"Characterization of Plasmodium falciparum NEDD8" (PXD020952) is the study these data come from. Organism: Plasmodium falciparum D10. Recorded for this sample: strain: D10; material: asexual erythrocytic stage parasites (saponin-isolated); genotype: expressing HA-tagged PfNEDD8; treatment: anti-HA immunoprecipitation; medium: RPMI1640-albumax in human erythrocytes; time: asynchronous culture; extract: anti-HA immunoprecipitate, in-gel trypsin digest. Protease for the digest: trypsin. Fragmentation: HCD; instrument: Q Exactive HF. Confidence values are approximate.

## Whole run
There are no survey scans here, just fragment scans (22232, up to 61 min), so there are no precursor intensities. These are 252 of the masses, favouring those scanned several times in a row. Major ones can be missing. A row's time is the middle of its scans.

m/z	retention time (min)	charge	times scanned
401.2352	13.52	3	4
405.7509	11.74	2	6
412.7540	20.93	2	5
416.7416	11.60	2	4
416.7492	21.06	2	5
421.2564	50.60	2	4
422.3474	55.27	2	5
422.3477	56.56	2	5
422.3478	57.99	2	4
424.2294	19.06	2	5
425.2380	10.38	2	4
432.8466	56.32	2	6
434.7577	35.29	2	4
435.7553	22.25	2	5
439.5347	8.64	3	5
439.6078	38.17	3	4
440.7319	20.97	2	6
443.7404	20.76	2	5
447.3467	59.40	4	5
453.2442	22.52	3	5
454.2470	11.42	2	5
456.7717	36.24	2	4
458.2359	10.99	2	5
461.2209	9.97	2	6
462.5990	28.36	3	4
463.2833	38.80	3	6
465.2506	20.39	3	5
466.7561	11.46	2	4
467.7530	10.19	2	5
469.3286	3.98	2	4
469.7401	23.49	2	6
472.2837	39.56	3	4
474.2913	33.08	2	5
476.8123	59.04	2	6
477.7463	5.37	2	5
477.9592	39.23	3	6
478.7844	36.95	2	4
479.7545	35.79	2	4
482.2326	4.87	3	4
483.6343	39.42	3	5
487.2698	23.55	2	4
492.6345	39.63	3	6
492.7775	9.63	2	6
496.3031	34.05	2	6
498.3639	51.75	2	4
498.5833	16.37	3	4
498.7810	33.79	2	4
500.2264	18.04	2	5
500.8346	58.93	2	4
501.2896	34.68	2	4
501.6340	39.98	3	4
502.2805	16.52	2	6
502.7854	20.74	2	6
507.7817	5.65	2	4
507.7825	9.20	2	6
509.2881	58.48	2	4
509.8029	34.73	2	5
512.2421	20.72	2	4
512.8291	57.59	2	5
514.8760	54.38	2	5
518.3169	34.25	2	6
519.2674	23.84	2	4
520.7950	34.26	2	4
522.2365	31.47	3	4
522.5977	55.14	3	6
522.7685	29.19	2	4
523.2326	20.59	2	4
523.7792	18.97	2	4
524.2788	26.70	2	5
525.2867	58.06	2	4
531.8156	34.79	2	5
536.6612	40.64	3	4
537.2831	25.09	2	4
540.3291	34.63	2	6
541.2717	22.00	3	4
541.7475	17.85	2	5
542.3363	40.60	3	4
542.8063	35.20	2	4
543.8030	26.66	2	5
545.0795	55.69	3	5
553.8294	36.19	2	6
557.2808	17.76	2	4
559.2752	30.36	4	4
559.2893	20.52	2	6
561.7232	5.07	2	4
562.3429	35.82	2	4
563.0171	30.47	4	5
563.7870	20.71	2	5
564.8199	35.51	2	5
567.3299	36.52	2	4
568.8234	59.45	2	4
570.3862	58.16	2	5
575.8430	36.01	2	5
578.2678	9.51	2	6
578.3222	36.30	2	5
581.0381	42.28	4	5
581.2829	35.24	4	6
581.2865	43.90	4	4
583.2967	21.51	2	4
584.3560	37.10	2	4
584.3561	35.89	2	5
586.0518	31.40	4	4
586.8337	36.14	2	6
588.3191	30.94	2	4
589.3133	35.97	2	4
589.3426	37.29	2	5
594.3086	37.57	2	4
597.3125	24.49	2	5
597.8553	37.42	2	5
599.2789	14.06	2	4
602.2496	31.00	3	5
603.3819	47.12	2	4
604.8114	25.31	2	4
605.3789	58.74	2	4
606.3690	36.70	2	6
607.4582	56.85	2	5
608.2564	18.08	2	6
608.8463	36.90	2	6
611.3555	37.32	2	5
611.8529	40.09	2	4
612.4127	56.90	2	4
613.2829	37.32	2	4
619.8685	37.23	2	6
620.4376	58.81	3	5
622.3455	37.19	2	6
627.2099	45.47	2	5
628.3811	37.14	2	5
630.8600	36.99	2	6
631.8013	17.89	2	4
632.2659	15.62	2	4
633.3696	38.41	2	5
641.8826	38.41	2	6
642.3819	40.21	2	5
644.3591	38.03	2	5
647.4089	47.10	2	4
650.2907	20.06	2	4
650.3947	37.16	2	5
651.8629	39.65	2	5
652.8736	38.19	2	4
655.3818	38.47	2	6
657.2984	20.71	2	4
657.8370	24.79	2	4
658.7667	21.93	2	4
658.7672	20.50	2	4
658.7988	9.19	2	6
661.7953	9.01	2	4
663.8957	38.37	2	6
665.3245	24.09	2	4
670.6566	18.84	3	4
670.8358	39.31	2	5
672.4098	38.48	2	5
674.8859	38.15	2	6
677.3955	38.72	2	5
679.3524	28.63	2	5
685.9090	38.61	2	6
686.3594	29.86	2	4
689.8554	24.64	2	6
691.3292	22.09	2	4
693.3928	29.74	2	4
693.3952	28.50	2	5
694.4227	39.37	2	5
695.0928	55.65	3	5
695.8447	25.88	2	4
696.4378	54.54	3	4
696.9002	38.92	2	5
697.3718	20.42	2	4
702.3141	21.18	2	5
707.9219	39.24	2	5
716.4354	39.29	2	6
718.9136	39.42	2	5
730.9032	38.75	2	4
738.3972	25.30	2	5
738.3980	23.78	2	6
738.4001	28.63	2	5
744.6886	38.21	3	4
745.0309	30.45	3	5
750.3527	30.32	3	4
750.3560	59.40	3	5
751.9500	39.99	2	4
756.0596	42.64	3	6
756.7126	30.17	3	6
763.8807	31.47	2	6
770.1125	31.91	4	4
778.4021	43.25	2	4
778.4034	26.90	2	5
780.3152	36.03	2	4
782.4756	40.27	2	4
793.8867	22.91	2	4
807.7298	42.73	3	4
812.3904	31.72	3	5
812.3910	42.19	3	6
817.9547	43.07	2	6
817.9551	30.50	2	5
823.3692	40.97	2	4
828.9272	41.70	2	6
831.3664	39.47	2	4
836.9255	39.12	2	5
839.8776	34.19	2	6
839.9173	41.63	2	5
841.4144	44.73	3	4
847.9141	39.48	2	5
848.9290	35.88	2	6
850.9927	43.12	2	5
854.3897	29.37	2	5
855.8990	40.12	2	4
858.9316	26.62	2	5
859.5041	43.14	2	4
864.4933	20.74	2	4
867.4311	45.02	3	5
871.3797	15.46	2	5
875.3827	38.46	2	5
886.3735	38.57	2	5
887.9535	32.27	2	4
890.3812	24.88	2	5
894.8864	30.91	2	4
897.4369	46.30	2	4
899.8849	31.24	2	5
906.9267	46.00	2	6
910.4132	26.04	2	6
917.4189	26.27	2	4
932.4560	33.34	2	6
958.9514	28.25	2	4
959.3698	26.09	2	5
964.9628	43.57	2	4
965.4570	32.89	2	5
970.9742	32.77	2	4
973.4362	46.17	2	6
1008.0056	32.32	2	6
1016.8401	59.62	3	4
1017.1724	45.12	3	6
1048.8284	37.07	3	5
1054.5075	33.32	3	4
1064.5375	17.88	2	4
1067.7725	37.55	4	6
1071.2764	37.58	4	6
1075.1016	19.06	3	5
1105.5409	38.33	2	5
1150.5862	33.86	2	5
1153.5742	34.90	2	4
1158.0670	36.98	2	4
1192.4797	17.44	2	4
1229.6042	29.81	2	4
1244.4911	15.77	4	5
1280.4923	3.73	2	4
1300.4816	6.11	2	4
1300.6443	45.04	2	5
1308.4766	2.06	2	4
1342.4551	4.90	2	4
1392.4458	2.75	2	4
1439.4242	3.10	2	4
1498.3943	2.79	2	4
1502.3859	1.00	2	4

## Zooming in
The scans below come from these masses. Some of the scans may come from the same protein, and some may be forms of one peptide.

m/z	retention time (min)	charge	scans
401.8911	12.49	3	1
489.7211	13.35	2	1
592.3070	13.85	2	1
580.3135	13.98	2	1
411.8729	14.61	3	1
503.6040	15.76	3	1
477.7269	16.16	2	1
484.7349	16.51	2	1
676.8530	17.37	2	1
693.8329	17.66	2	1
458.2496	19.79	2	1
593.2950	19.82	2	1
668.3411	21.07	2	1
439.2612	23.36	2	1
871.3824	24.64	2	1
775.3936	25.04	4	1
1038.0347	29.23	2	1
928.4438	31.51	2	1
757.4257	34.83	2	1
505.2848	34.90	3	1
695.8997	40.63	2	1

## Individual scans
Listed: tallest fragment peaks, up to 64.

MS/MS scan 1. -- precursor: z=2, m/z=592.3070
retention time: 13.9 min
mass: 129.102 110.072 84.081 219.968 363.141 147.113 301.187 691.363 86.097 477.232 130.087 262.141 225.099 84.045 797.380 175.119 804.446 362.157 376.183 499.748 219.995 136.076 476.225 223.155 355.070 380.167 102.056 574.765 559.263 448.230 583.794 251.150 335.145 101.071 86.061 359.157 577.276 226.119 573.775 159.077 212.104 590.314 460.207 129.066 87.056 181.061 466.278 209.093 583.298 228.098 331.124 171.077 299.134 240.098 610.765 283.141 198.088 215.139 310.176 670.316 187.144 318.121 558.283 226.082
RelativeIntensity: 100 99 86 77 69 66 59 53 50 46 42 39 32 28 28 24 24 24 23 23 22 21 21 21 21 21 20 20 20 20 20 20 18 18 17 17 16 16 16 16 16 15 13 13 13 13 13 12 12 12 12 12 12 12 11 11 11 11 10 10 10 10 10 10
Top candidate: QNHITITNDK
Confidence: 99%
Competing matches: none
From: Heat shock 70 kDa protein (P11144)
Peak labels:
| m/z | ion |
|---|---|
| 84.045 | immonium Q-NH3 |
| 84.081 | immonium K-NH3 |
| 86.097 | immonium L/I |
| 87.056 | immonium N |
| 101.071 | a1 |
| 110.072 | immonium H |
| 129.102 | y1-H2O |
| 130.087 | y1-NH3 |
| 147.113 | y1 |
| 187.144 | internal IT-CO |
| 215.139 | internal IT |
| 223.155 | internal HI-CO |
| 225.099 | b2-H2O |
| 226.082 | b2-NH3 |
| 251.150 | internal HI |
| 262.141 | y2 |
| 331.124 | internal TND |
| 359.157 | y3-NH3 |
| 362.157 | b3-H2O |
| 363.141 | b3-NH3 |
| 376.183 | y3 |
| 380.167 | b3 |
| 460.207 | y4-NH3 |
| 476.225 | b4-NH3 |
| 477.232 | y4 |
| 577.276 | b5-NH3 |
| 583.298 | precursor-H2O++ |
| 583.794 | precursor-NH3++ |
| 590.314 | y5 |
| 691.363 | y6 |
| 804.446 | y7 |

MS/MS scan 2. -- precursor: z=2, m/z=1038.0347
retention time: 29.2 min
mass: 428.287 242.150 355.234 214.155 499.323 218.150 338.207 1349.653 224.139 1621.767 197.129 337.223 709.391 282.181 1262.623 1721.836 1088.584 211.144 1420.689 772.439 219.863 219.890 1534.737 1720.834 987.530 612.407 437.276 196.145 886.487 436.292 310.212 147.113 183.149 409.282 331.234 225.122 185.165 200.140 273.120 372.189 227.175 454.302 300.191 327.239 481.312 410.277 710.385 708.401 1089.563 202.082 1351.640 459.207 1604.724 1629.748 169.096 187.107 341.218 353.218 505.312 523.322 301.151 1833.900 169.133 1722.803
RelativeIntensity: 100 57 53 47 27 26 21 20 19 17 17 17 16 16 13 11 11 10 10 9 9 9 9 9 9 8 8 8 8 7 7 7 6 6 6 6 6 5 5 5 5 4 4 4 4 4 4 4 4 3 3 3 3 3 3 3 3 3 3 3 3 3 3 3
Top candidate: QLIVSNASC(pam)TTNC(cam)LAPLAK
Confidence: 90%
Competing matches: none
From: Glyceraldehyde-3-phosphate dehydrogenase (Q8T6B1)
Peak labels:
| m/z | ion |
|---|---|
| 147.113 | y1 |
| 169.096 | internal AP |
| 183.149 | internal PL-CO |
| 187.107 | internal VS |
| 200.140 | y2-H2O |
| 202.082 | internal SN |
| 211.144 | internal PL |
| 214.155 | a2 |
| 218.150 | y2 |
| 224.139 | b2-H2O |
| 225.122 | b2-NH3 |
| 227.175 | internal LI |
| 242.150 | b2 |
| 273.120 | internal SNA |
| 282.181 | internal LAP |
| 300.191 | internal IVS |
| 301.151 | internal VSN |
| 327.239 | a3 |
| 331.234 | y3 |
| 337.223 | b3-H2O |
| 338.207 | b3-NH3 |
| 353.218 | internal APLA |
| 355.234 | b3 |
| 372.189 | internal VSNA |
| 410.277 | y4-H2O |
| 428.287 | y4 |
| 436.292 | b4-H2O |
| 437.276 | b4-NH3 |
| 454.302 | b4 |
| 499.323 | y5 |
| 523.322 | b5-H2O |
| 612.407 | y6 |
| 708.401 | b7-H2O |
| 709.391 | b7-NH3 |
| 772.439 | y7 |
| 886.487 | y8 |
| 987.530 | y9 |
| 1088.584 | y10 |
| 1262.623 | y11 |
| 1349.653 | y12 |
| 1420.689 | y13 |
| 1534.737 | y14 |
| 1621.767 | y15 |
| 1720.834 | y16 |
| 1721.836 | y16 13C |

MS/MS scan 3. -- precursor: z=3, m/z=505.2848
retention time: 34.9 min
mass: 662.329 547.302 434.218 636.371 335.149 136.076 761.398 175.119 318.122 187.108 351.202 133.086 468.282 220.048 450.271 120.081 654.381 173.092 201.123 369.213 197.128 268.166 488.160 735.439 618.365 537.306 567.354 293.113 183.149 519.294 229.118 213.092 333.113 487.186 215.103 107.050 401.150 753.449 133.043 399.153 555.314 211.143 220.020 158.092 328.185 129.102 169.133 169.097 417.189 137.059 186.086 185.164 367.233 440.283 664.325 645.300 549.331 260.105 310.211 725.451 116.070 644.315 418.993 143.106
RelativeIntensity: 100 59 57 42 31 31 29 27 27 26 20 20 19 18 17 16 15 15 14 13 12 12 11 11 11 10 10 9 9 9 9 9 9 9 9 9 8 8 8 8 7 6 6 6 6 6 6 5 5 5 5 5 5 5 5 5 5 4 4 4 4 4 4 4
Top candidate: VPIGTVSVVDLVC(cam)R
Confidence: 95%
Competing matches: none
From: Glyceraldehyde-3-phosphate dehydrogenase (Q8T6B1)
Peak labels:
| m/z | ion |
|---|---|
| 133.043 | immonium C(cam) |
| 158.092 | y1-NH3 |
| 169.097 | internal VS-H2O |
| 169.133 | a2 |
| 175.119 | y1 |
| 183.149 | internal PI-CO |
| 187.108 | internal VS |
| 197.128 | b2 |
| 201.123 | internal TV |
| 211.143 | internal PI |
| 215.103 | internal VD |
| 229.118 | internal DL |
| 260.105 | internal VC(cam) |
| 268.166 | internal PIG |
| 310.211 | b3 |
| 318.122 | y2-NH3 |
| 328.185 | internal VDL |
| 335.149 | y2 |
| 367.233 | b4 |
| 369.213 | internal PIGT |
| 417.189 | y3-NH3 |
| 434.218 | y3 |
| 440.283 | a5 |
| 450.271 | b5-H2O |
| 468.282 | b5 |
| 547.302 | y4 |
| 555.314 | internal PIGTVS |
| 567.354 | b6 |
| 636.371 | b7-H2O |
| 644.315 | y5-H2O |
| 645.300 | y5-NH3 |
| 654.381 | b7 |
| 662.329 | y5 |
| 725.451 | a8 |
| 735.439 | b8-H2O |
| 753.449 | b8 |
| 761.398 | y6 |

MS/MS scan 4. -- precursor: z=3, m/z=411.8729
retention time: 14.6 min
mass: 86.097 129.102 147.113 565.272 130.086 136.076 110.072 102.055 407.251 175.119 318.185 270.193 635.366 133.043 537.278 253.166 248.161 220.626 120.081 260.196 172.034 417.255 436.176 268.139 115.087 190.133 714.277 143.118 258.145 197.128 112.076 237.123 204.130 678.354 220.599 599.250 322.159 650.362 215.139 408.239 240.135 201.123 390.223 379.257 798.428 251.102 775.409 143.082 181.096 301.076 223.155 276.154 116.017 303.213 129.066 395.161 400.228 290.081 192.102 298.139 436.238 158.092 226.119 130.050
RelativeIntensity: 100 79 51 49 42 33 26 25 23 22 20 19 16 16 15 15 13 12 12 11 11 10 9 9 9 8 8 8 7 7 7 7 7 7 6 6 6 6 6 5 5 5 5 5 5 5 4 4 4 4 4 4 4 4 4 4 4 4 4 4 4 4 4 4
Top candidate: LRHLDYC(cam)EK
Confidence: 99%
Competing matches: none
From: 60S ribosomal protein L2 (PF3D7_0516900, Q8I3T9)
Peak labels:
| m/z | ion |
|---|---|
| 86.097 | immonium L/I |
| 102.055 | immonium E |
| 110.072 | immonium H |
| 129.102 | y1-H2O |
| 130.086 | y1-NH3 |
| 133.043 | immonium C(cam) |
| 136.076 | immonium Y |
| 147.113 | y1 |
| 204.130 | b3++ |
| 253.166 | b2-NH3 |
| 258.145 | y2-H2O |
| 270.193 | b2 |
| 276.154 | y2 |
| 290.081 | internal C(cam)E |
| 318.185 | b5++ |
| 379.257 | a3 |
| 390.223 | b3-NH3 |
| 407.251 | b3 |
| 599.250 | y4 |
| 635.366 | b5 |
| 714.277 | y5 |
| 798.428 | b6 |

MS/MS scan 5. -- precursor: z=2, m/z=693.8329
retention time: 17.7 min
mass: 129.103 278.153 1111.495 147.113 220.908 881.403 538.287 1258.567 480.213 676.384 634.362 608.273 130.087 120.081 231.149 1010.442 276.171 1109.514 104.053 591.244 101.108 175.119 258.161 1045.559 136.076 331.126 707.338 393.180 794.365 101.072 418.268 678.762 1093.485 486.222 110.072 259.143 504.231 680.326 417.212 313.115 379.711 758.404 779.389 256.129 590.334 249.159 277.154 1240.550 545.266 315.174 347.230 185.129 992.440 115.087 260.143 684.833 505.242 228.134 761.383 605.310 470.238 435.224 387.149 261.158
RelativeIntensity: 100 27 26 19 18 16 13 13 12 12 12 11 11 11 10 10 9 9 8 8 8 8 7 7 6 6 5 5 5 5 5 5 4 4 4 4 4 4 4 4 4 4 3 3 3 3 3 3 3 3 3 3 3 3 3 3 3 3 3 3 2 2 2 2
Top candidate: KFTESSVQSDMK
Confidence: 99%
Competing matches: none
From: Heat shock 70 kDa protein (P11144)
Peak labels:
| m/z | ion |
|---|---|
| 101.072 | immonium Q |
| 101.108 | a1 |
| 104.053 | immonium M |
| 120.081 | immonium F |
| 129.103 | y1-H2O |
| 130.087 | y1-NH3 |
| 147.113 | y1 |
| 228.134 | internal VQ |
| 258.161 | b2-H2O |
| 259.143 | b2-NH3 |
| 260.143 | y2-H2O |
| 276.171 | b2 |
| 278.153 | y2 |
| 313.115 | internal QSD-H2O |
| 331.126 | internal QSD |
| 393.180 | y3 |
| 480.213 | y4 |
| 591.244 | y5-NH3 |
| 608.273 | y5 |
| 680.326 | b6 |
| 684.833 | precursor-H2O++ |
| 707.338 | y6 |
| 761.383 | b7-H2O |
| 779.389 | b7 |
| 794.365 | y7 |
| 881.403 | y8 |
| 992.440 | y9-H2O |
| 1010.442 | y9 |
| 1093.485 | y10-H2O |
| 1109.514 | b10 |
| 1111.495 | y10 |
| 1240.550 | b11 |
| 1258.567 | y11 |

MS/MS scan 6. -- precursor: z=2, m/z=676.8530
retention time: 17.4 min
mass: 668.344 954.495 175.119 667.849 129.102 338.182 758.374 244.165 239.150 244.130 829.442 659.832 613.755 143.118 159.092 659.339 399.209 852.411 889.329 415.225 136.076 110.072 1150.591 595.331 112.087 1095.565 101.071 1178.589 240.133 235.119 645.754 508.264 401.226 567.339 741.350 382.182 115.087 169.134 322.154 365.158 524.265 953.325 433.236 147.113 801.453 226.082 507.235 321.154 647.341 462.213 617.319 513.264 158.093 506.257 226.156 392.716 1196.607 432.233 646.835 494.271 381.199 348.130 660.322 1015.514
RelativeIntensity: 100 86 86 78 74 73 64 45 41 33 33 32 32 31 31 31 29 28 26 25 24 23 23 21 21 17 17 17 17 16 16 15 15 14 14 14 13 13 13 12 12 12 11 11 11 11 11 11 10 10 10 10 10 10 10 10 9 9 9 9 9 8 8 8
Top candidate: QNRPVPHWYR
Confidence: 99%
Competing matches: none
From: 60S ribosomal protein L39 (PF3D7_0611700, C0H4H3)
Peak labels:
| m/z | ion |
|---|---|
| 101.071 | a1 |
| 110.072 | immonium H |
| 112.087 | immonium R-NH3 |
| 136.076 | immonium Y |
| 158.093 | y1-NH3 |
| 159.092 | immonium W |
| 175.119 | y1 |
| 226.082 | b2-NH3 |
| 235.119 | internal PH |
| 321.154 | y2-NH3 |
| 338.182 | y2 |
| 381.199 | b3-H2O |
| 382.182 | b3-NH3 |
| 399.209 | b3 |
| 415.225 | b7++ |
| 507.235 | y3-NH3 |
| 508.264 | b8++ |
| 524.265 | y3 |
| 567.339 | a5 |
| 595.331 | b5 |
| 617.319 | internal PVPHW |
| 667.849 | precursor-H2O++ |
| 668.344 | precursor-NH3++ |
| 741.350 | y5-NH3 |
| 758.374 | y5 |
| 801.453 | a7 |
| 829.442 | b7 |
| 954.495 | y7 |
| 1015.514 | b8 |
| 1150.591 | a9 |
| 1178.589 | b9 |

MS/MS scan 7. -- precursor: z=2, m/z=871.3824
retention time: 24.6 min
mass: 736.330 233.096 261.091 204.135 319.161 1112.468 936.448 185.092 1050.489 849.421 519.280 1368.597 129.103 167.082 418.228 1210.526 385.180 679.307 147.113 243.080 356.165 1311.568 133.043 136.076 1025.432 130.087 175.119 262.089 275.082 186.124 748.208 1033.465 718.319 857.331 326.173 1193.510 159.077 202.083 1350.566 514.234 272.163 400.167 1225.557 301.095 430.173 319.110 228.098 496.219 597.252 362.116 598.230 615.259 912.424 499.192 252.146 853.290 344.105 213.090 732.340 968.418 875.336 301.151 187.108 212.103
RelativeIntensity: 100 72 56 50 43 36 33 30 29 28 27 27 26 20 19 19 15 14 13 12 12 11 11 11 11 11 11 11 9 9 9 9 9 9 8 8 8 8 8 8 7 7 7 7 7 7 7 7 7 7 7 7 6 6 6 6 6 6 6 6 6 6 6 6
Top candidate: EMLGTC(cam)NSIGC(cam)TVDGK
Confidence: 99%
Competing matches: none
From: 60S ribosomal protein L12, putative (PF3D7_0517000, Q8I3T8)
Peak labels:
| m/z | ion |
|---|---|
| 129.103 | y1-H2O |
| 130.087 | y1-NH3 |
| 133.043 | immonium C(cam) |
| 147.113 | y1 |
| 159.077 | internal GT |
| 186.124 | y2-H2O |
| 187.108 | y2-NH3 |
| 202.083 | internal NS |
| 204.135 | y2 |
| 233.096 | a2 |
| 243.080 | b2-H2O |
| 261.091 | b2 |
| 262.089 | internal TC(cam) |
| 272.163 | internal LGT |
| 275.082 | internal C(cam)N |
| 301.095 | internal GTC(cam)-H2O |
| 301.151 | y3-H2O |
| 319.110 | internal GTC(cam) |
| 319.161 | y3 |
| 344.105 | internal C(cam)NS-H2O |
| 356.165 | b3-H2O |
| 362.116 | internal C(cam)NS |
| 418.228 | y4 |
| 514.234 | b5-H2O |
| 519.280 | y5 |
| 597.252 | y11-NH3++ |
| 679.307 | y6 |
| 718.319 | y7-H2O |
| 732.340 | y14-H2O++ |
| 736.330 | y7 |
| 849.421 | y8 |
| 875.336 | b8-H2O |
| 936.448 | y9 |
| 1033.465 | y10-NH3 |
| 1050.489 | y10 |
| 1193.510 | y11-NH3 |
| 1210.526 | y11 |
| 1311.568 | y12 |
| 1350.566 | y13-H2O |
| 1368.597 | y13 |

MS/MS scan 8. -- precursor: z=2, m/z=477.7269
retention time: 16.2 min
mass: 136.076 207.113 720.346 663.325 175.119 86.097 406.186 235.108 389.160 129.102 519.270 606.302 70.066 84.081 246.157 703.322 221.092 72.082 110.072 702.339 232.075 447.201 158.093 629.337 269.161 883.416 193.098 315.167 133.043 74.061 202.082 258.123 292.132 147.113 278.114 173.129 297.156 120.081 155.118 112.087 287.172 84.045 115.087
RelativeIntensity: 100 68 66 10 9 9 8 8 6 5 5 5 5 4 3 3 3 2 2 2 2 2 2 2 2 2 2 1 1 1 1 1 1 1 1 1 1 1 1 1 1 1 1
Top candidate: AYGGSIC(cam)AR
Confidence: 99%
Competing matches: none
From: 60S ribosomal protein L34 (PF3D7_0710600, Q8IBY4)
Peak labels:
| m/z | ion |
|---|---|
| 86.097 | immonium L/I |
| 112.087 | immonium R-NH3 |
| 133.043 | immonium C(cam) |
| 136.076 | immonium Y |
| 158.093 | y1-NH3 |
| 175.119 | y1 |
| 193.098 | internal YG-CO |
| 202.082 | internal GGS |
| 207.113 | a2 |
| 221.092 | internal YG |
| 232.075 | internal C(cam)A |
| 235.108 | b2 |
| 246.157 | y2 |
| 278.114 | internal YGG |
| 292.132 | b3 |
| 315.167 | internal GGSI |
| 389.160 | y3-NH3 |
| 406.186 | y3 |
| 519.270 | y4 |
| 606.302 | y5 |
| 663.325 | y6 |
| 702.339 | y7-H2O |
| 703.322 | y7-NH3 |
| 720.346 | y7 |
| 883.416 | y8 |

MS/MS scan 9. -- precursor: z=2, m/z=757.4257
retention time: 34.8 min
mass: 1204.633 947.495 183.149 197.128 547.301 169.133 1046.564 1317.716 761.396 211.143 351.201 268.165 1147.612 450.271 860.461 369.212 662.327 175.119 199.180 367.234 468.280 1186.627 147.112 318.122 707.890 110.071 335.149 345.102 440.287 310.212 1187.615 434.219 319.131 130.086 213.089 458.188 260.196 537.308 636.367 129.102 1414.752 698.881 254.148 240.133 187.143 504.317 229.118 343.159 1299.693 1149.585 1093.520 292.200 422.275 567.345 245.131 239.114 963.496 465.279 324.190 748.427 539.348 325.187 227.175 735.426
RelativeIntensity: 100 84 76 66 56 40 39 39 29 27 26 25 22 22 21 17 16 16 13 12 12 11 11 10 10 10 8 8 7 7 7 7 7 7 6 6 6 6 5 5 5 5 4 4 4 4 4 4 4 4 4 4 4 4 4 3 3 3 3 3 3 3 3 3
Same neutral mass as scan 3, in a different charge state and at about the same time. The peaks in common include scan 3's b5, b6, y1, y2, y3, y4, y5 and y6.
Top candidate: VPIGTVSVVDLVC(cam)R
Confidence: 99%
Competing matches: none
From: Glyceraldehyde-3-phosphate dehydrogenase (Q8T6B1)
Peak labels:
| m/z | ion |
|---|---|
| 169.133 | a2 |
| 175.119 | y1 |
| 183.149 | internal PI-CO |
| 197.128 | b2 |
| 211.143 | internal PI |
| 229.118 | internal DL |
| 268.165 | internal PIG |
| 292.200 | b3-H2O |
| 310.212 | b3 |
| 318.122 | y2-NH3 |
| 335.149 | y2 |
| 367.234 | b4 |
| 369.212 | internal PIGT |
| 434.219 | y3 |
| 440.287 | a5 |
| 450.271 | b5-H2O |
| 468.280 | b5 |
| 547.301 | y4 |
| 567.345 | b6 |
| 636.367 | b7-H2O |
| 662.327 | y5 |
| 698.881 | y13-H2O++ |
| 707.890 | y13++ |
| 761.396 | y6 |
| 860.461 | y7 |
| 947.495 | y8 |
| 1046.564 | y9 |
| 1147.612 | y10 |
| 1186.627 | y11-H2O |
| 1187.615 | y11-NH3 |
| 1204.633 | y11 |
| 1317.716 | y12 |

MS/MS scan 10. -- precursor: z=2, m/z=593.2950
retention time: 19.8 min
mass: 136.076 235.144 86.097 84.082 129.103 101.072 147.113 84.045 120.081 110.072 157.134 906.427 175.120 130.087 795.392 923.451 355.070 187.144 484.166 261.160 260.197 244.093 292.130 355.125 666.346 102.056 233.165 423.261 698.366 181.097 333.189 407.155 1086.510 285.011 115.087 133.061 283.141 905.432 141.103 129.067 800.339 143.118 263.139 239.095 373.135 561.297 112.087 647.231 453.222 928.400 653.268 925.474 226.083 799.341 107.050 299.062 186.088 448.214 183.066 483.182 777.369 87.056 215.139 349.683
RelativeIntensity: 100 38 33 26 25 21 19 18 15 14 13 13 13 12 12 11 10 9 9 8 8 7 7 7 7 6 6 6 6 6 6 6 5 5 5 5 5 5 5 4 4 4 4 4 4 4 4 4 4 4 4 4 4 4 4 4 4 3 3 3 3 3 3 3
Top candidate: VYQENEYIK
Confidence: 99%
Competing matches: none
From: DNA damage-inducible protein 1, putative (PF3D7_1409300, Q8IM03)
Peak labels:
| m/z | ion |
|---|---|
| 84.045 | immonium E-H2O |
| 84.082 | immonium K-NH3 |
| 86.097 | immonium L/I |
| 87.056 | immonium N |
| 101.072 | immonium Q |
| 102.056 | immonium E |
| 129.103 | y1-H2O |
| 130.087 | y1-NH3 |
| 136.076 | immonium Y |
| 147.113 | y1 |
| 226.083 | internal EN-H2O |
| 235.144 | a2 |
| 244.093 | internal EN |
| 260.197 | y2 |
| 263.139 | b2 |
| 292.130 | internal YQ |
| 355.125 | internal ENE-H2O |
| 373.135 | internal ENE |
| 407.155 | internal NEY |
| 423.261 | y3 |
| 453.222 | y7-H2O++ |
| 666.346 | y5 |
| 795.392 | y6 |
| 905.432 | y7-H2O |
| 906.427 | y7-NH3 |
| 923.451 | y7 |
| 1086.510 | y8 |

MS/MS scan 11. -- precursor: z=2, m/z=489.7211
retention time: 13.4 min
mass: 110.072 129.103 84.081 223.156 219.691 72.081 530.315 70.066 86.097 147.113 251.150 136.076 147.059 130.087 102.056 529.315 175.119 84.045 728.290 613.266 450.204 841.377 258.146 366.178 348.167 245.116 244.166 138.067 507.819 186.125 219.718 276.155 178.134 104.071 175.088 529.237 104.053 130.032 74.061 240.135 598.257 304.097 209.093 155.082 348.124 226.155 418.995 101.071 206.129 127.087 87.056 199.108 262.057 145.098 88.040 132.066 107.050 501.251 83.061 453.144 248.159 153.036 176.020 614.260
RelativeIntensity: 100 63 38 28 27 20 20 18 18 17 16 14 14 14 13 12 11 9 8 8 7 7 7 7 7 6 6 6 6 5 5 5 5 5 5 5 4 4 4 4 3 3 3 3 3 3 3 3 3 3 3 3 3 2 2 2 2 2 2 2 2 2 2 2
Top candidate: HLDYC(pam)EK
Confidence: 90%
Competing matches: none
From: 60S ribosomal protein L2 (PF3D7_0516900, Q8I3T9)
Peak labels:
| m/z | ion |
|---|---|
| 84.045 | immonium E-H2O |
| 84.081 | immonium K-NH3 |
| 86.097 | immonium L/I |
| 88.040 | immonium D |
| 102.056 | immonium E |
| 110.072 | immonium H |
| 129.103 | y1-H2O |
| 130.087 | y1-NH3 |
| 136.076 | immonium Y |
| 147.113 | y1 |
| 223.156 | a2 |
| 251.150 | b2 |
| 258.146 | y2-H2O |
| 276.155 | y2 |
| 304.097 | internal C(pam)E |
| 348.167 | b3-H2O |
| 366.178 | b3 |
| 450.204 | y3 |
| 453.144 | internal DYC(pam) |
| 529.237 | b4 |
| 613.266 | y4 |
| 728.290 | y5 |
| 841.377 | y6 |

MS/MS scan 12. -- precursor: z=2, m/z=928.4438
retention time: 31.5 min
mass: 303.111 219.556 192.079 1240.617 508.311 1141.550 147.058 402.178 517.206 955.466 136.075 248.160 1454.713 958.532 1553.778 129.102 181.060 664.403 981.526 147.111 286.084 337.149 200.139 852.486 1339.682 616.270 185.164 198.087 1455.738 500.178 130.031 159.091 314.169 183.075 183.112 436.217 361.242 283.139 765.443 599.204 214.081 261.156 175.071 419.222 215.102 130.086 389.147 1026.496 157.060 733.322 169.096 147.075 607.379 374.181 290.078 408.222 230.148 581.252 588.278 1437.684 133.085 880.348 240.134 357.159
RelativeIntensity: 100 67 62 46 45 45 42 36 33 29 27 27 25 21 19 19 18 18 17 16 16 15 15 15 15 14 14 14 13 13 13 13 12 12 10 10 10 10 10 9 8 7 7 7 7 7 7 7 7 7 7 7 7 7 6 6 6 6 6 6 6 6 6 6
Top candidate: C(pam)QVDVVC(cam)ESTGVFLTK
Confidence: 40%
Competing matches: other (confidence 60%)
From: Glyceraldehyde-3-phosphate dehydrogenase (Q8T6B1), if the peptide is right
Peak labels:
| m/z | ion |
|---|---|
| 129.102 | y1-H2O |
| 130.086 | y1-NH3 |
| 147.058 | a1 |
| 147.111 | y1 |
| 215.102 | internal VD |
| 230.148 | y2-H2O |
| 248.160 | y2 |
| 286.084 | b2-NH3 |
| 290.078 | internal C(cam)E |
| 303.111 | b2 |
| 314.169 | internal VDV |
| 361.242 | y3 |
| 374.181 | a3 |
| 389.147 | internal VC(cam)E |
| 402.178 | b3 |
| 500.178 | b4-NH3 |
| 508.311 | y4 |
| 517.206 | b4 |
| 588.278 | a5 |
| 607.379 | y5 |
| 616.270 | b5 |
| 664.403 | y6 |
| 765.443 | y7 |
| 852.486 | y8 |
| 981.526 | y9 |
| 1141.550 | y10 |
| 1240.617 | y11 |
| 1339.682 | y12 |
| 1437.684 | y13-NH3 |
| 1454.713 | y13 |
| 1553.778 | y14 |

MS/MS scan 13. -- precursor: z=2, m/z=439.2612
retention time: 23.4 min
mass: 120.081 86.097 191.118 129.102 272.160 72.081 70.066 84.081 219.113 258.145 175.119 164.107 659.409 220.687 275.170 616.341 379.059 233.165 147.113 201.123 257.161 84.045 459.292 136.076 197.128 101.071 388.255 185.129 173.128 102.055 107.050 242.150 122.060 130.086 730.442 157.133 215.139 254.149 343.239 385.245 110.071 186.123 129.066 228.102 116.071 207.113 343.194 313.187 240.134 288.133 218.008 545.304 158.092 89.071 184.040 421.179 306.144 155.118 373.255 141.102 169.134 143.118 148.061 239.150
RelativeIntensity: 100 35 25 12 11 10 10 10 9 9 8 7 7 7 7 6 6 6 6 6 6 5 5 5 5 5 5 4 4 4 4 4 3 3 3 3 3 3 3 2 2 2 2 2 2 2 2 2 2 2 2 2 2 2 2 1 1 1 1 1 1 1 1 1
Top candidate: FASLALQK
Confidence: 99%
Competing matches: none
From: 60S ribosomal protein L24, putative (PF3D7_1309100, Q8IEM3)
Peak labels:
| m/z | ion |
|---|---|
| 84.045 | immonium Q-NH3 |
| 84.081 | immonium K-NH3 |
| 86.097 | immonium L/I |
| 101.071 | immonium Q |
| 120.081 | immonium F |
| 129.102 | y1-H2O |
| 130.086 | y1-NH3 |
| 147.113 | y1 |
| 157.133 | internal LA-CO |
| 173.128 | internal SL-CO |
| 185.129 | internal LA |
| 191.118 | a2 |
| 201.123 | internal SL |
| 219.113 | b2 |
| 242.150 | internal LQ |
| 254.149 | internal ASL-H2O |
| 257.161 | y2-H2O |
| 258.145 | y2-NH3 |
| 272.160 | internal ASL |
| 275.170 | y2 |
| 288.133 | b3-H2O |
| 306.144 | b3 |
| 313.187 | internal ALQ |
| 385.245 | internal SLAL |
| 388.255 | y3 |
| 459.292 | y4 |
| 659.409 | y6 |
| 730.442 | y7 |

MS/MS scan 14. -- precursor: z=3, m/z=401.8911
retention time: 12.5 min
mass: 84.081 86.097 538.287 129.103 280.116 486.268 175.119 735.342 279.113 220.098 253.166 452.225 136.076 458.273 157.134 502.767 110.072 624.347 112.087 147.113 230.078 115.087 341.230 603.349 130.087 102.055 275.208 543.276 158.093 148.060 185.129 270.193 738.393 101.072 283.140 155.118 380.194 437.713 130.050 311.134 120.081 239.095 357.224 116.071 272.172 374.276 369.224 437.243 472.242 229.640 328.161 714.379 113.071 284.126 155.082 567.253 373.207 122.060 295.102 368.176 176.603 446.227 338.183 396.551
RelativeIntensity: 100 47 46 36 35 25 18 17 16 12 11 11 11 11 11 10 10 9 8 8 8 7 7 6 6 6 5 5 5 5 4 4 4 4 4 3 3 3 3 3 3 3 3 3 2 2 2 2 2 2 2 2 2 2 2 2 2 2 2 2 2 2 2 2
Top candidate: KALRPADNYR
Confidence: 99%
Competing matches: none
From: 60S ribosomal protein L34 (PF3D7_0710600, Q8IBY4)
Peak labels:
| m/z | ion |
|---|---|
| 84.081 | immonium K-NH3 |
| 86.097 | immonium L/I |
| 112.087 | immonium R-NH3 |
| 136.076 | immonium Y |
| 158.093 | y1-NH3 |
| 175.119 | y1 |
| 284.126 | internal PAD |
| 311.134 | y5-NH3++ |
| 338.183 | y2 |
| 341.230 | internal ALR |
| 368.176 | y6++ |
| 437.713 | y7-NH3++ |
| 446.227 | y7++ |
| 452.225 | y3 |
| 502.767 | y8++ |
| 538.287 | y9++ |
| 567.253 | y4 |
| 735.342 | y6 |

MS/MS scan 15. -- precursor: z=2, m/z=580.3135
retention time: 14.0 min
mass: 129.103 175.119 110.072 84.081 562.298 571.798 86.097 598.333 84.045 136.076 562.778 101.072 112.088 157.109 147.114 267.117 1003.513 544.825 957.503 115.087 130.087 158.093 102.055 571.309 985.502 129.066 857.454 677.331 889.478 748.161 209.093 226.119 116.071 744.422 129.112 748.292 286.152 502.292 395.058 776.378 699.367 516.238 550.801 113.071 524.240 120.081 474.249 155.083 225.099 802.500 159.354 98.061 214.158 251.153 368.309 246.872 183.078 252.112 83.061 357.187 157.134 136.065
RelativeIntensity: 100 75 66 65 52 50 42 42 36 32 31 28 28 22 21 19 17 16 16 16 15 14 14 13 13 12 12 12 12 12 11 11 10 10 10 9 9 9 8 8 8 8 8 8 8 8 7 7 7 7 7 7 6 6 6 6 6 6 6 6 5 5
Top candidate: RNIVDTSAQR
Confidence: 99%
Competing matches: none
From: 40S ribosomal protein S26 (PF3D7_0217800, O96258)
Peak labels:
| m/z | ion |
|---|---|
| 84.045 | immonium Q-NH3 |
| 86.097 | immonium L/I |
| 101.072 | immonium Q |
| 112.088 | immonium R-NH3 |
| 129.112 | a1 |
| 157.109 | y1-H2O |
| 158.093 | y1-NH3 |
| 175.119 | y1 |
| 286.152 | y2-NH3 |
| 357.187 | y3-NH3 |
| 562.298 | y5 |
| 571.309 | precursor-H2O++ |
| 571.798 | precursor-NH3++ |
| 598.333 | b5 |
| 677.331 | y6 |
| 699.367 | b6 |
| 776.378 | y7 |
| 857.454 | b8 |
| 889.478 | y8 |
| 985.502 | b9 |
| 1003.513 | y9 |

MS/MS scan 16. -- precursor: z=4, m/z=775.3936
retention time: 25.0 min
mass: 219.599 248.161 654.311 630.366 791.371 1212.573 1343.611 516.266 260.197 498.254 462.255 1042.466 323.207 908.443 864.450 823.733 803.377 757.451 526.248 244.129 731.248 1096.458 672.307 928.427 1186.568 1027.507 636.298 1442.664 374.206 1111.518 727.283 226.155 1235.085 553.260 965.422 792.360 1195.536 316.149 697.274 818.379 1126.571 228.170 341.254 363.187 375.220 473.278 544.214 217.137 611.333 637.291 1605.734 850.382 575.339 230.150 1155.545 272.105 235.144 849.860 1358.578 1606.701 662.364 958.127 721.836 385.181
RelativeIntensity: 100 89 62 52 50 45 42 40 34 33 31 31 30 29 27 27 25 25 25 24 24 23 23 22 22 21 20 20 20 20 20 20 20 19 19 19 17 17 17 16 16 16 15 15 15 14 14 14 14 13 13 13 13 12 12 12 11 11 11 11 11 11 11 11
Top candidate: KVIMSAPPKDDTPIYVMGINHHQYDTK
Confidence: 99%
Competing matches: none
From: Glyceraldehyde-3-phosphate dehydrogenase (Q8T6B1)
Peak labels:
| m/z | ion |
|---|---|
| 226.155 | internal PK |
| 228.170 | b2 |
| 230.150 | y2-H2O |
| 244.129 | internal KD |
| 248.161 | y2 |
| 323.207 | internal PPK |
| 341.254 | b3 |
| 363.187 | y3 |
| 374.206 | internal PIY |
| 473.278 | internal PIYV |
| 526.248 | y4 |
| 544.214 | internal HQYD |
| 553.260 | internal PPKDD |
| 630.366 | b6 |
| 636.298 | y5-H2O |
| 637.291 | y5-NH3 |
| 654.311 | y5 |
| 672.307 | y11++ |
| 721.836 | y12++ |
| 791.371 | y6 |
| 803.377 | y13++ |
| 823.733 | y21+++ |
| 908.443 | y15++ |
| 928.427 | y7 |
| 1042.466 | y8 |
| 1155.545 | y9 |
| 1186.568 | y20++ |
| 1195.536 | y10-NH3 |
| 1212.573 | y10 |
| 1235.085 | y21++ |
| 1343.611 | y11 |
| 1442.664 | y12 |
| 1605.734 | y13 |

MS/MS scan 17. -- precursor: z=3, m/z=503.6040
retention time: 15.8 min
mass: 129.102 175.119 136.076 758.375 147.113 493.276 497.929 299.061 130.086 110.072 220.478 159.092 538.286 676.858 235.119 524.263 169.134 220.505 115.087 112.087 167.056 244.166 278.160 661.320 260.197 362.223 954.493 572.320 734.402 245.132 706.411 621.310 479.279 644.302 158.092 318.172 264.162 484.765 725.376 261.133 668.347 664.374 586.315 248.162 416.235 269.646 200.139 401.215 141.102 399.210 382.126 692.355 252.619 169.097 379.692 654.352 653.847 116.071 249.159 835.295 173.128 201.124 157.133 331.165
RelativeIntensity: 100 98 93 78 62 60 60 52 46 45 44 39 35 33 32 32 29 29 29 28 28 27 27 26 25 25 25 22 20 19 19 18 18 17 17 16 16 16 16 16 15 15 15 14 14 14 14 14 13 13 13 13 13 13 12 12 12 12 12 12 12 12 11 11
Against scan 6, the neutral mass is about 156.10 Da heavier. Shared peaks include that scan's y1, y3, y5 and y7. Moved by the same mass, divided by the ion's charge: that scan's b7++ to 493.276 (b8++ here), b8++ to 586.315 (b9++ here).
Top candidate: RQNRPVPHWYR
Confidence: 99%
Competing matches: none
From: 60S ribosomal protein L39 (PF3D7_0611700, C0H4H3)
Peak labels:
| m/z | ion |
|---|---|
| 110.072 | immonium H |
| 112.087 | immonium R-NH3 |
| 136.076 | immonium Y |
| 158.092 | y1-NH3 |
| 159.092 | immonium W |
| 175.119 | y1 |
| 235.119 | internal PH |
| 269.646 | b4-NH3++ |
| 278.160 | b4++ |
| 318.172 | b5-NH3++ |
| 331.165 | y4++ |
| 379.692 | y5++ |
| 399.210 | b3 |
| 416.235 | b7-NH3++ |
| 484.765 | b8-NH3++ |
| 493.276 | b8++ |
| 497.929 | precursor-NH3+++ |
| 524.263 | y3 |
| 538.286 | b4-NH3 |
| 586.315 | b9++ |
| 644.302 | y4-NH3 |
| 661.320 | y4 |
| 668.347 | y10-NH3++ |
| 676.858 | y10++ |
| 734.402 | b6-NH3 |
| 758.375 | y5 |
| 954.493 | y7 |

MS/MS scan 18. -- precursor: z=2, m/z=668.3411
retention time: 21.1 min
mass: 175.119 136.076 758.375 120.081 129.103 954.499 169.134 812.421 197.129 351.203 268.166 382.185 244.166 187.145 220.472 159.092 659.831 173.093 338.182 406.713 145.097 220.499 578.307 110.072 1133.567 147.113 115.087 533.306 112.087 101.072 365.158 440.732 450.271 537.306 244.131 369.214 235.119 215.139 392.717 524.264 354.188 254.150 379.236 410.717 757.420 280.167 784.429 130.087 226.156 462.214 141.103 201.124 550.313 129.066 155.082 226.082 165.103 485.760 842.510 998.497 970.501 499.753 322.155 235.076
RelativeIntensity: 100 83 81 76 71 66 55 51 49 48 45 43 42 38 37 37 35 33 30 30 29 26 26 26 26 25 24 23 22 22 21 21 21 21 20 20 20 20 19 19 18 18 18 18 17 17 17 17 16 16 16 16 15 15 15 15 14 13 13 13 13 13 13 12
Against scan 6, this peptide measures about 17.02 Da lighter. The peaks in common include that scan's y1, y2, y3, y5 and y7. Shifted by that mass, divided by the ion's charge: that scan's b3 to 382.185, b5 to 578.307, b7 to 812.421, b7++ to 406.713, b8 to 998.497.
Top candidate: (pyro)-QNRPVPHWYR
Confidence: 99%
Competing matches: none
From: 60S ribosomal protein L39 (PF3D7_0611700, C0H4H3)
Peak labels:
| m/z | ion |
|---|---|
| 101.072 | immonium Q |
| 110.072 | immonium H |
| 112.087 | immonium R-NH3 |
| 136.076 | immonium Y |
| 159.092 | immonium W |
| 175.119 | y1 |
| 226.082 | b2 |
| 338.182 | y2 |
| 354.188 | a3 |
| 365.158 | b3-NH3 |
| 382.185 | b3 |
| 406.713 | b7++ |
| 462.214 | b4-NH3 |
| 499.753 | b8++ |
| 524.264 | y3 |
| 550.313 | a5 |
| 578.307 | b5 |
| 659.831 | precursor-NH3++ |
| 758.375 | y5 |
| 784.429 | a7 |
| 812.421 | b7 |
| 954.499 | y7 |
| 970.501 | a8 |
| 998.497 | b8 |

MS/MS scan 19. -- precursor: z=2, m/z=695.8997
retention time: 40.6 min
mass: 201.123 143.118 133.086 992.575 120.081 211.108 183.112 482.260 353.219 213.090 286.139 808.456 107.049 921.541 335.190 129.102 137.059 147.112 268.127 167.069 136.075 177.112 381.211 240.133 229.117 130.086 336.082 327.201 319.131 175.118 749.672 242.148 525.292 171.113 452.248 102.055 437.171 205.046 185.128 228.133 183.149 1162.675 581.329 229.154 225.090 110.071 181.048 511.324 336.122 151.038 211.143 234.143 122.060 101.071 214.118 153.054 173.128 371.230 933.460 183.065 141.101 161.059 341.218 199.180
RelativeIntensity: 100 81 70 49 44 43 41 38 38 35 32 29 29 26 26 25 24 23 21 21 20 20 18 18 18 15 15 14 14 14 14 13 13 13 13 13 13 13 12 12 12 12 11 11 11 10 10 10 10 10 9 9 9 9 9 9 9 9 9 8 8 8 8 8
Top candidate: EVGIALLNVFTSK
Confidence: 99%
Competing matches: none
From: Glideosome-associated connector (PF3D7_1361800, A0A5K1K8J3)
Peak labels:
| m/z | ion |
|---|---|
| 102.055 | a1 |
| 120.081 | immonium F |
| 129.102 | y1-H2O |
| 130.086 | y1-NH3 |
| 143.118 | internal GI-CO |
| 147.112 | y1 |
| 171.113 | internal GI |
| 185.128 | internal IA |
| 201.123 | a2 |
| 211.108 | b2-H2O |
| 214.118 | internal NV |
| 228.133 | internal LN |
| 229.117 | b2 |
| 234.143 | y2 |
| 242.148 | internal GIA |
| 268.127 | b3-H2O |
| 286.139 | b3 |
| 327.201 | internal LNV |
| 335.190 | y3 |
| 341.218 | internal LLN |
| 381.211 | b4-H2O |
| 452.248 | b5-H2O |
| 482.260 | y4 |
| 581.329 | y5 |
| 808.456 | y7 |
| 921.541 | y8 |
| 992.575 | y9 |
| 1162.675 | y11 |

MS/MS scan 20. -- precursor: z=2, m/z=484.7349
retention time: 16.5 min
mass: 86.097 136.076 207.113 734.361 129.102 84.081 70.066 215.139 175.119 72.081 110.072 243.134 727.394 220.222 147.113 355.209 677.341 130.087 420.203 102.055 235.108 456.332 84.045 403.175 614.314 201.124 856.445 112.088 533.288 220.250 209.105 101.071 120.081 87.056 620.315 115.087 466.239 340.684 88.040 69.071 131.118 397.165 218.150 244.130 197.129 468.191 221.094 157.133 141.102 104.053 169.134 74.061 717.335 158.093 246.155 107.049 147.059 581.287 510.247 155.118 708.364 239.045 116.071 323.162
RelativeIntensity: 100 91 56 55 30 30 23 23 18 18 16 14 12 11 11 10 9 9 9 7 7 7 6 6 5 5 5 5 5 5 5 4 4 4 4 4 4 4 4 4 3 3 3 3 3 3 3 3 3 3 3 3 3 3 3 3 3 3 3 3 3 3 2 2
Relative to scan 8, the neutral mass is about 14.02 Da heavier. Recurring here: that scan's b2, y1 and y2. Shifted by that mass: that scan's y3 to 420.203, y4 to 533.288, y5 to 620.315, y6 to 677.341, y7 to 734.361.
Top candidate: AYGGSIC(pam)AR
Confidence: 90%
Competing matches: none
From: 60S ribosomal protein L34 (PF3D7_0710600, Q8IBY4)
Peak labels:
| m/z | ion |
|---|---|
| 86.097 | immonium L/I |
| 112.088 | immonium R-NH3 |
| 136.076 | immonium Y |
| 158.093 | y1-NH3 |
| 175.119 | y1 |
| 201.124 | internal SI |
| 207.113 | a2 |
| 221.094 | internal YG |
| 235.108 | b2 |
| 246.155 | y2 |
| 403.175 | y3-NH3 |
| 420.203 | y3 |
| 533.288 | y4 |
| 620.315 | y5 |
| 677.341 | y6 |
| 717.335 | y7-NH3 |
| 734.361 | y7 |

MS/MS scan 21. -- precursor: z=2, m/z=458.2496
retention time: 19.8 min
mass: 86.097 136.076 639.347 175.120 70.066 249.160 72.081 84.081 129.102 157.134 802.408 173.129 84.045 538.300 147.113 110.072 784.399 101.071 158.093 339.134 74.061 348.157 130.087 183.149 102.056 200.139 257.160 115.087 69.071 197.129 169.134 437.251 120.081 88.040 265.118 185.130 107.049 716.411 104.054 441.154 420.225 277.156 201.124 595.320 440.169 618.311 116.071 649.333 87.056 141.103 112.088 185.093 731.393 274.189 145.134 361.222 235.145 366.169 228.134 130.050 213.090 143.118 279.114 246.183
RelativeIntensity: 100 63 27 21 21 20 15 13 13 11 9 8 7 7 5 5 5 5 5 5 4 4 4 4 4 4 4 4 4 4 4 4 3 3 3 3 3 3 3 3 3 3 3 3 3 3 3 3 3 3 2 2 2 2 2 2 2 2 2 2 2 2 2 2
Top candidate: IYTTYVR
Confidence: 99%
Competing matches: none
From: 40S ribosomal protein S7 (PF3D7_1302800, Q8IET7)
Peak labels:
| m/z | ion |
|---|---|
| 72.081 | immonium V |
| 74.061 | immonium T |
| 86.097 | immonium L/I |
| 112.088 | immonium R-NH3 |
| 136.076 | immonium Y |
| 158.093 | y1-NH3 |
| 175.120 | y1 |
| 249.160 | a2 |
| 257.160 | y2-NH3 |
| 265.118 | internal YT |
| 274.189 | y2 |
| 277.156 | b2 |
| 348.157 | internal YTT-H2O |
| 366.169 | internal YTT |
| 420.225 | y3-NH3 |
| 437.251 | y3 |
| 538.300 | y4 |
| 639.347 | y5 |
| 784.399 | y6-H2O |
| 802.408 | y6 |

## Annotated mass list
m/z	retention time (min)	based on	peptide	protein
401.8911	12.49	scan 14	KALRPADNYR	60S ribosomal protein L34 (Q8IBY4)
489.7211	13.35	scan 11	HLDYC(pam)EK	60S ribosomal protein L2 (Q8I3T9)
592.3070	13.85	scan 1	QNHITITNDK	Heat shock 70 kDa protein (P11144)
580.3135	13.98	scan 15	RNIVDTSAQR	40S ribosomal protein S26 (O96258)
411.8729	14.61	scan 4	LRHLDYC(cam)EK	60S ribosomal protein L2 (Q8I3T9)
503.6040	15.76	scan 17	RQNRPVPHWYR	60S ribosomal protein L39 (C0H4H3)
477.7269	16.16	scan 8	AYGGSIC(cam)AR	60S ribosomal protein L34 (Q8IBY4)
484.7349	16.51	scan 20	AYGGSIC(pam)AR	60S ribosomal protein L34 (Q8IBY4)
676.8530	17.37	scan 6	QNRPVPHWYR	60S ribosomal protein L39 (C0H4H3)
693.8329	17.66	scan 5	KFTESSVQSDMK	Heat shock 70 kDa protein (P11144)
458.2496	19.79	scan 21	IYTTYVR	40S ribosomal protein S7 (Q8IET7)
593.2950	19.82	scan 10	VYQENEYIK	DNA damage-inducible protein 1, putative (Q8IM03)
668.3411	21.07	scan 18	(pyro)-QNRPVPHWYR	60S ribosomal protein L39 (C0H4H3)
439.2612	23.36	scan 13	FASLALQK	60S ribosomal protein L24, putative (Q8IEM3)
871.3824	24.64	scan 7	EMLGTC(cam)NSIGC(cam)TVDGK	60S ribosomal protein L12, putative (Q8I3T8)
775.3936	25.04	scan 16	KVIMSAPPKDDTPIYVMGINHHQYDTK	Glyceraldehyde-3-phosphate dehydrogenase (Q8T6B1)
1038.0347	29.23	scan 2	QLIVSNASC(pam)TTNC(cam)LAPLAK	Glyceraldehyde-3-phosphate dehydrogenase (Q8T6B1)
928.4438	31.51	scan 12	C(pam)QVDVVC(cam)ESTGVFLTK (only a guess)	Glyceraldehyde-3-phosphate dehydrogenase (Q8T6B1), if the peptide is right
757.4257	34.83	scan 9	VPIGTVSVVDLVC(cam)R	Glyceraldehyde-3-phosphate dehydrogenase (Q8T6B1)
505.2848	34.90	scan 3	VPIGTVSVVDLVC(cam)R	Glyceraldehyde-3-phosphate dehydrogenase (Q8T6B1)
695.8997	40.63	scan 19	EVGIALLNVFTSK	Glideosome-associated connector (A0A5K1K8J3)

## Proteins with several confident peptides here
- Scans 1 and 5: 2 peptides of Heat shock 70 kDa protein (P11144). These scans cover residues 88-99 and 511-520 of its 681 residues.
- Scans 2, 3, 9 and 16: 3 peptides of Glyceraldehyde-3-phosphate dehydrogenase (Q8T6B1). These scans cover residues 118-163 and 238-251 of its 337 residues. Scan 12 may belong here too.
- Scans 4 and 11: 2 peptides of 60S ribosomal protein L2 (PF3D7_0516900, Q8I3T9). These scans cover residues 29-37 of its 260 residues.
- Scans 6, 17 and 18: 2 peptides of 60S ribosomal protein L39 (PF3D7_0611700, C0H4H3). These scans cover residues 18-28 of its 51 residues.
- Scans 8, 14 and 20: 2 peptides of 60S ribosomal protein L34 (PF3D7_0710600, Q8IBY4). These scans cover residues 55-64 and 75-83 of its 150 residues.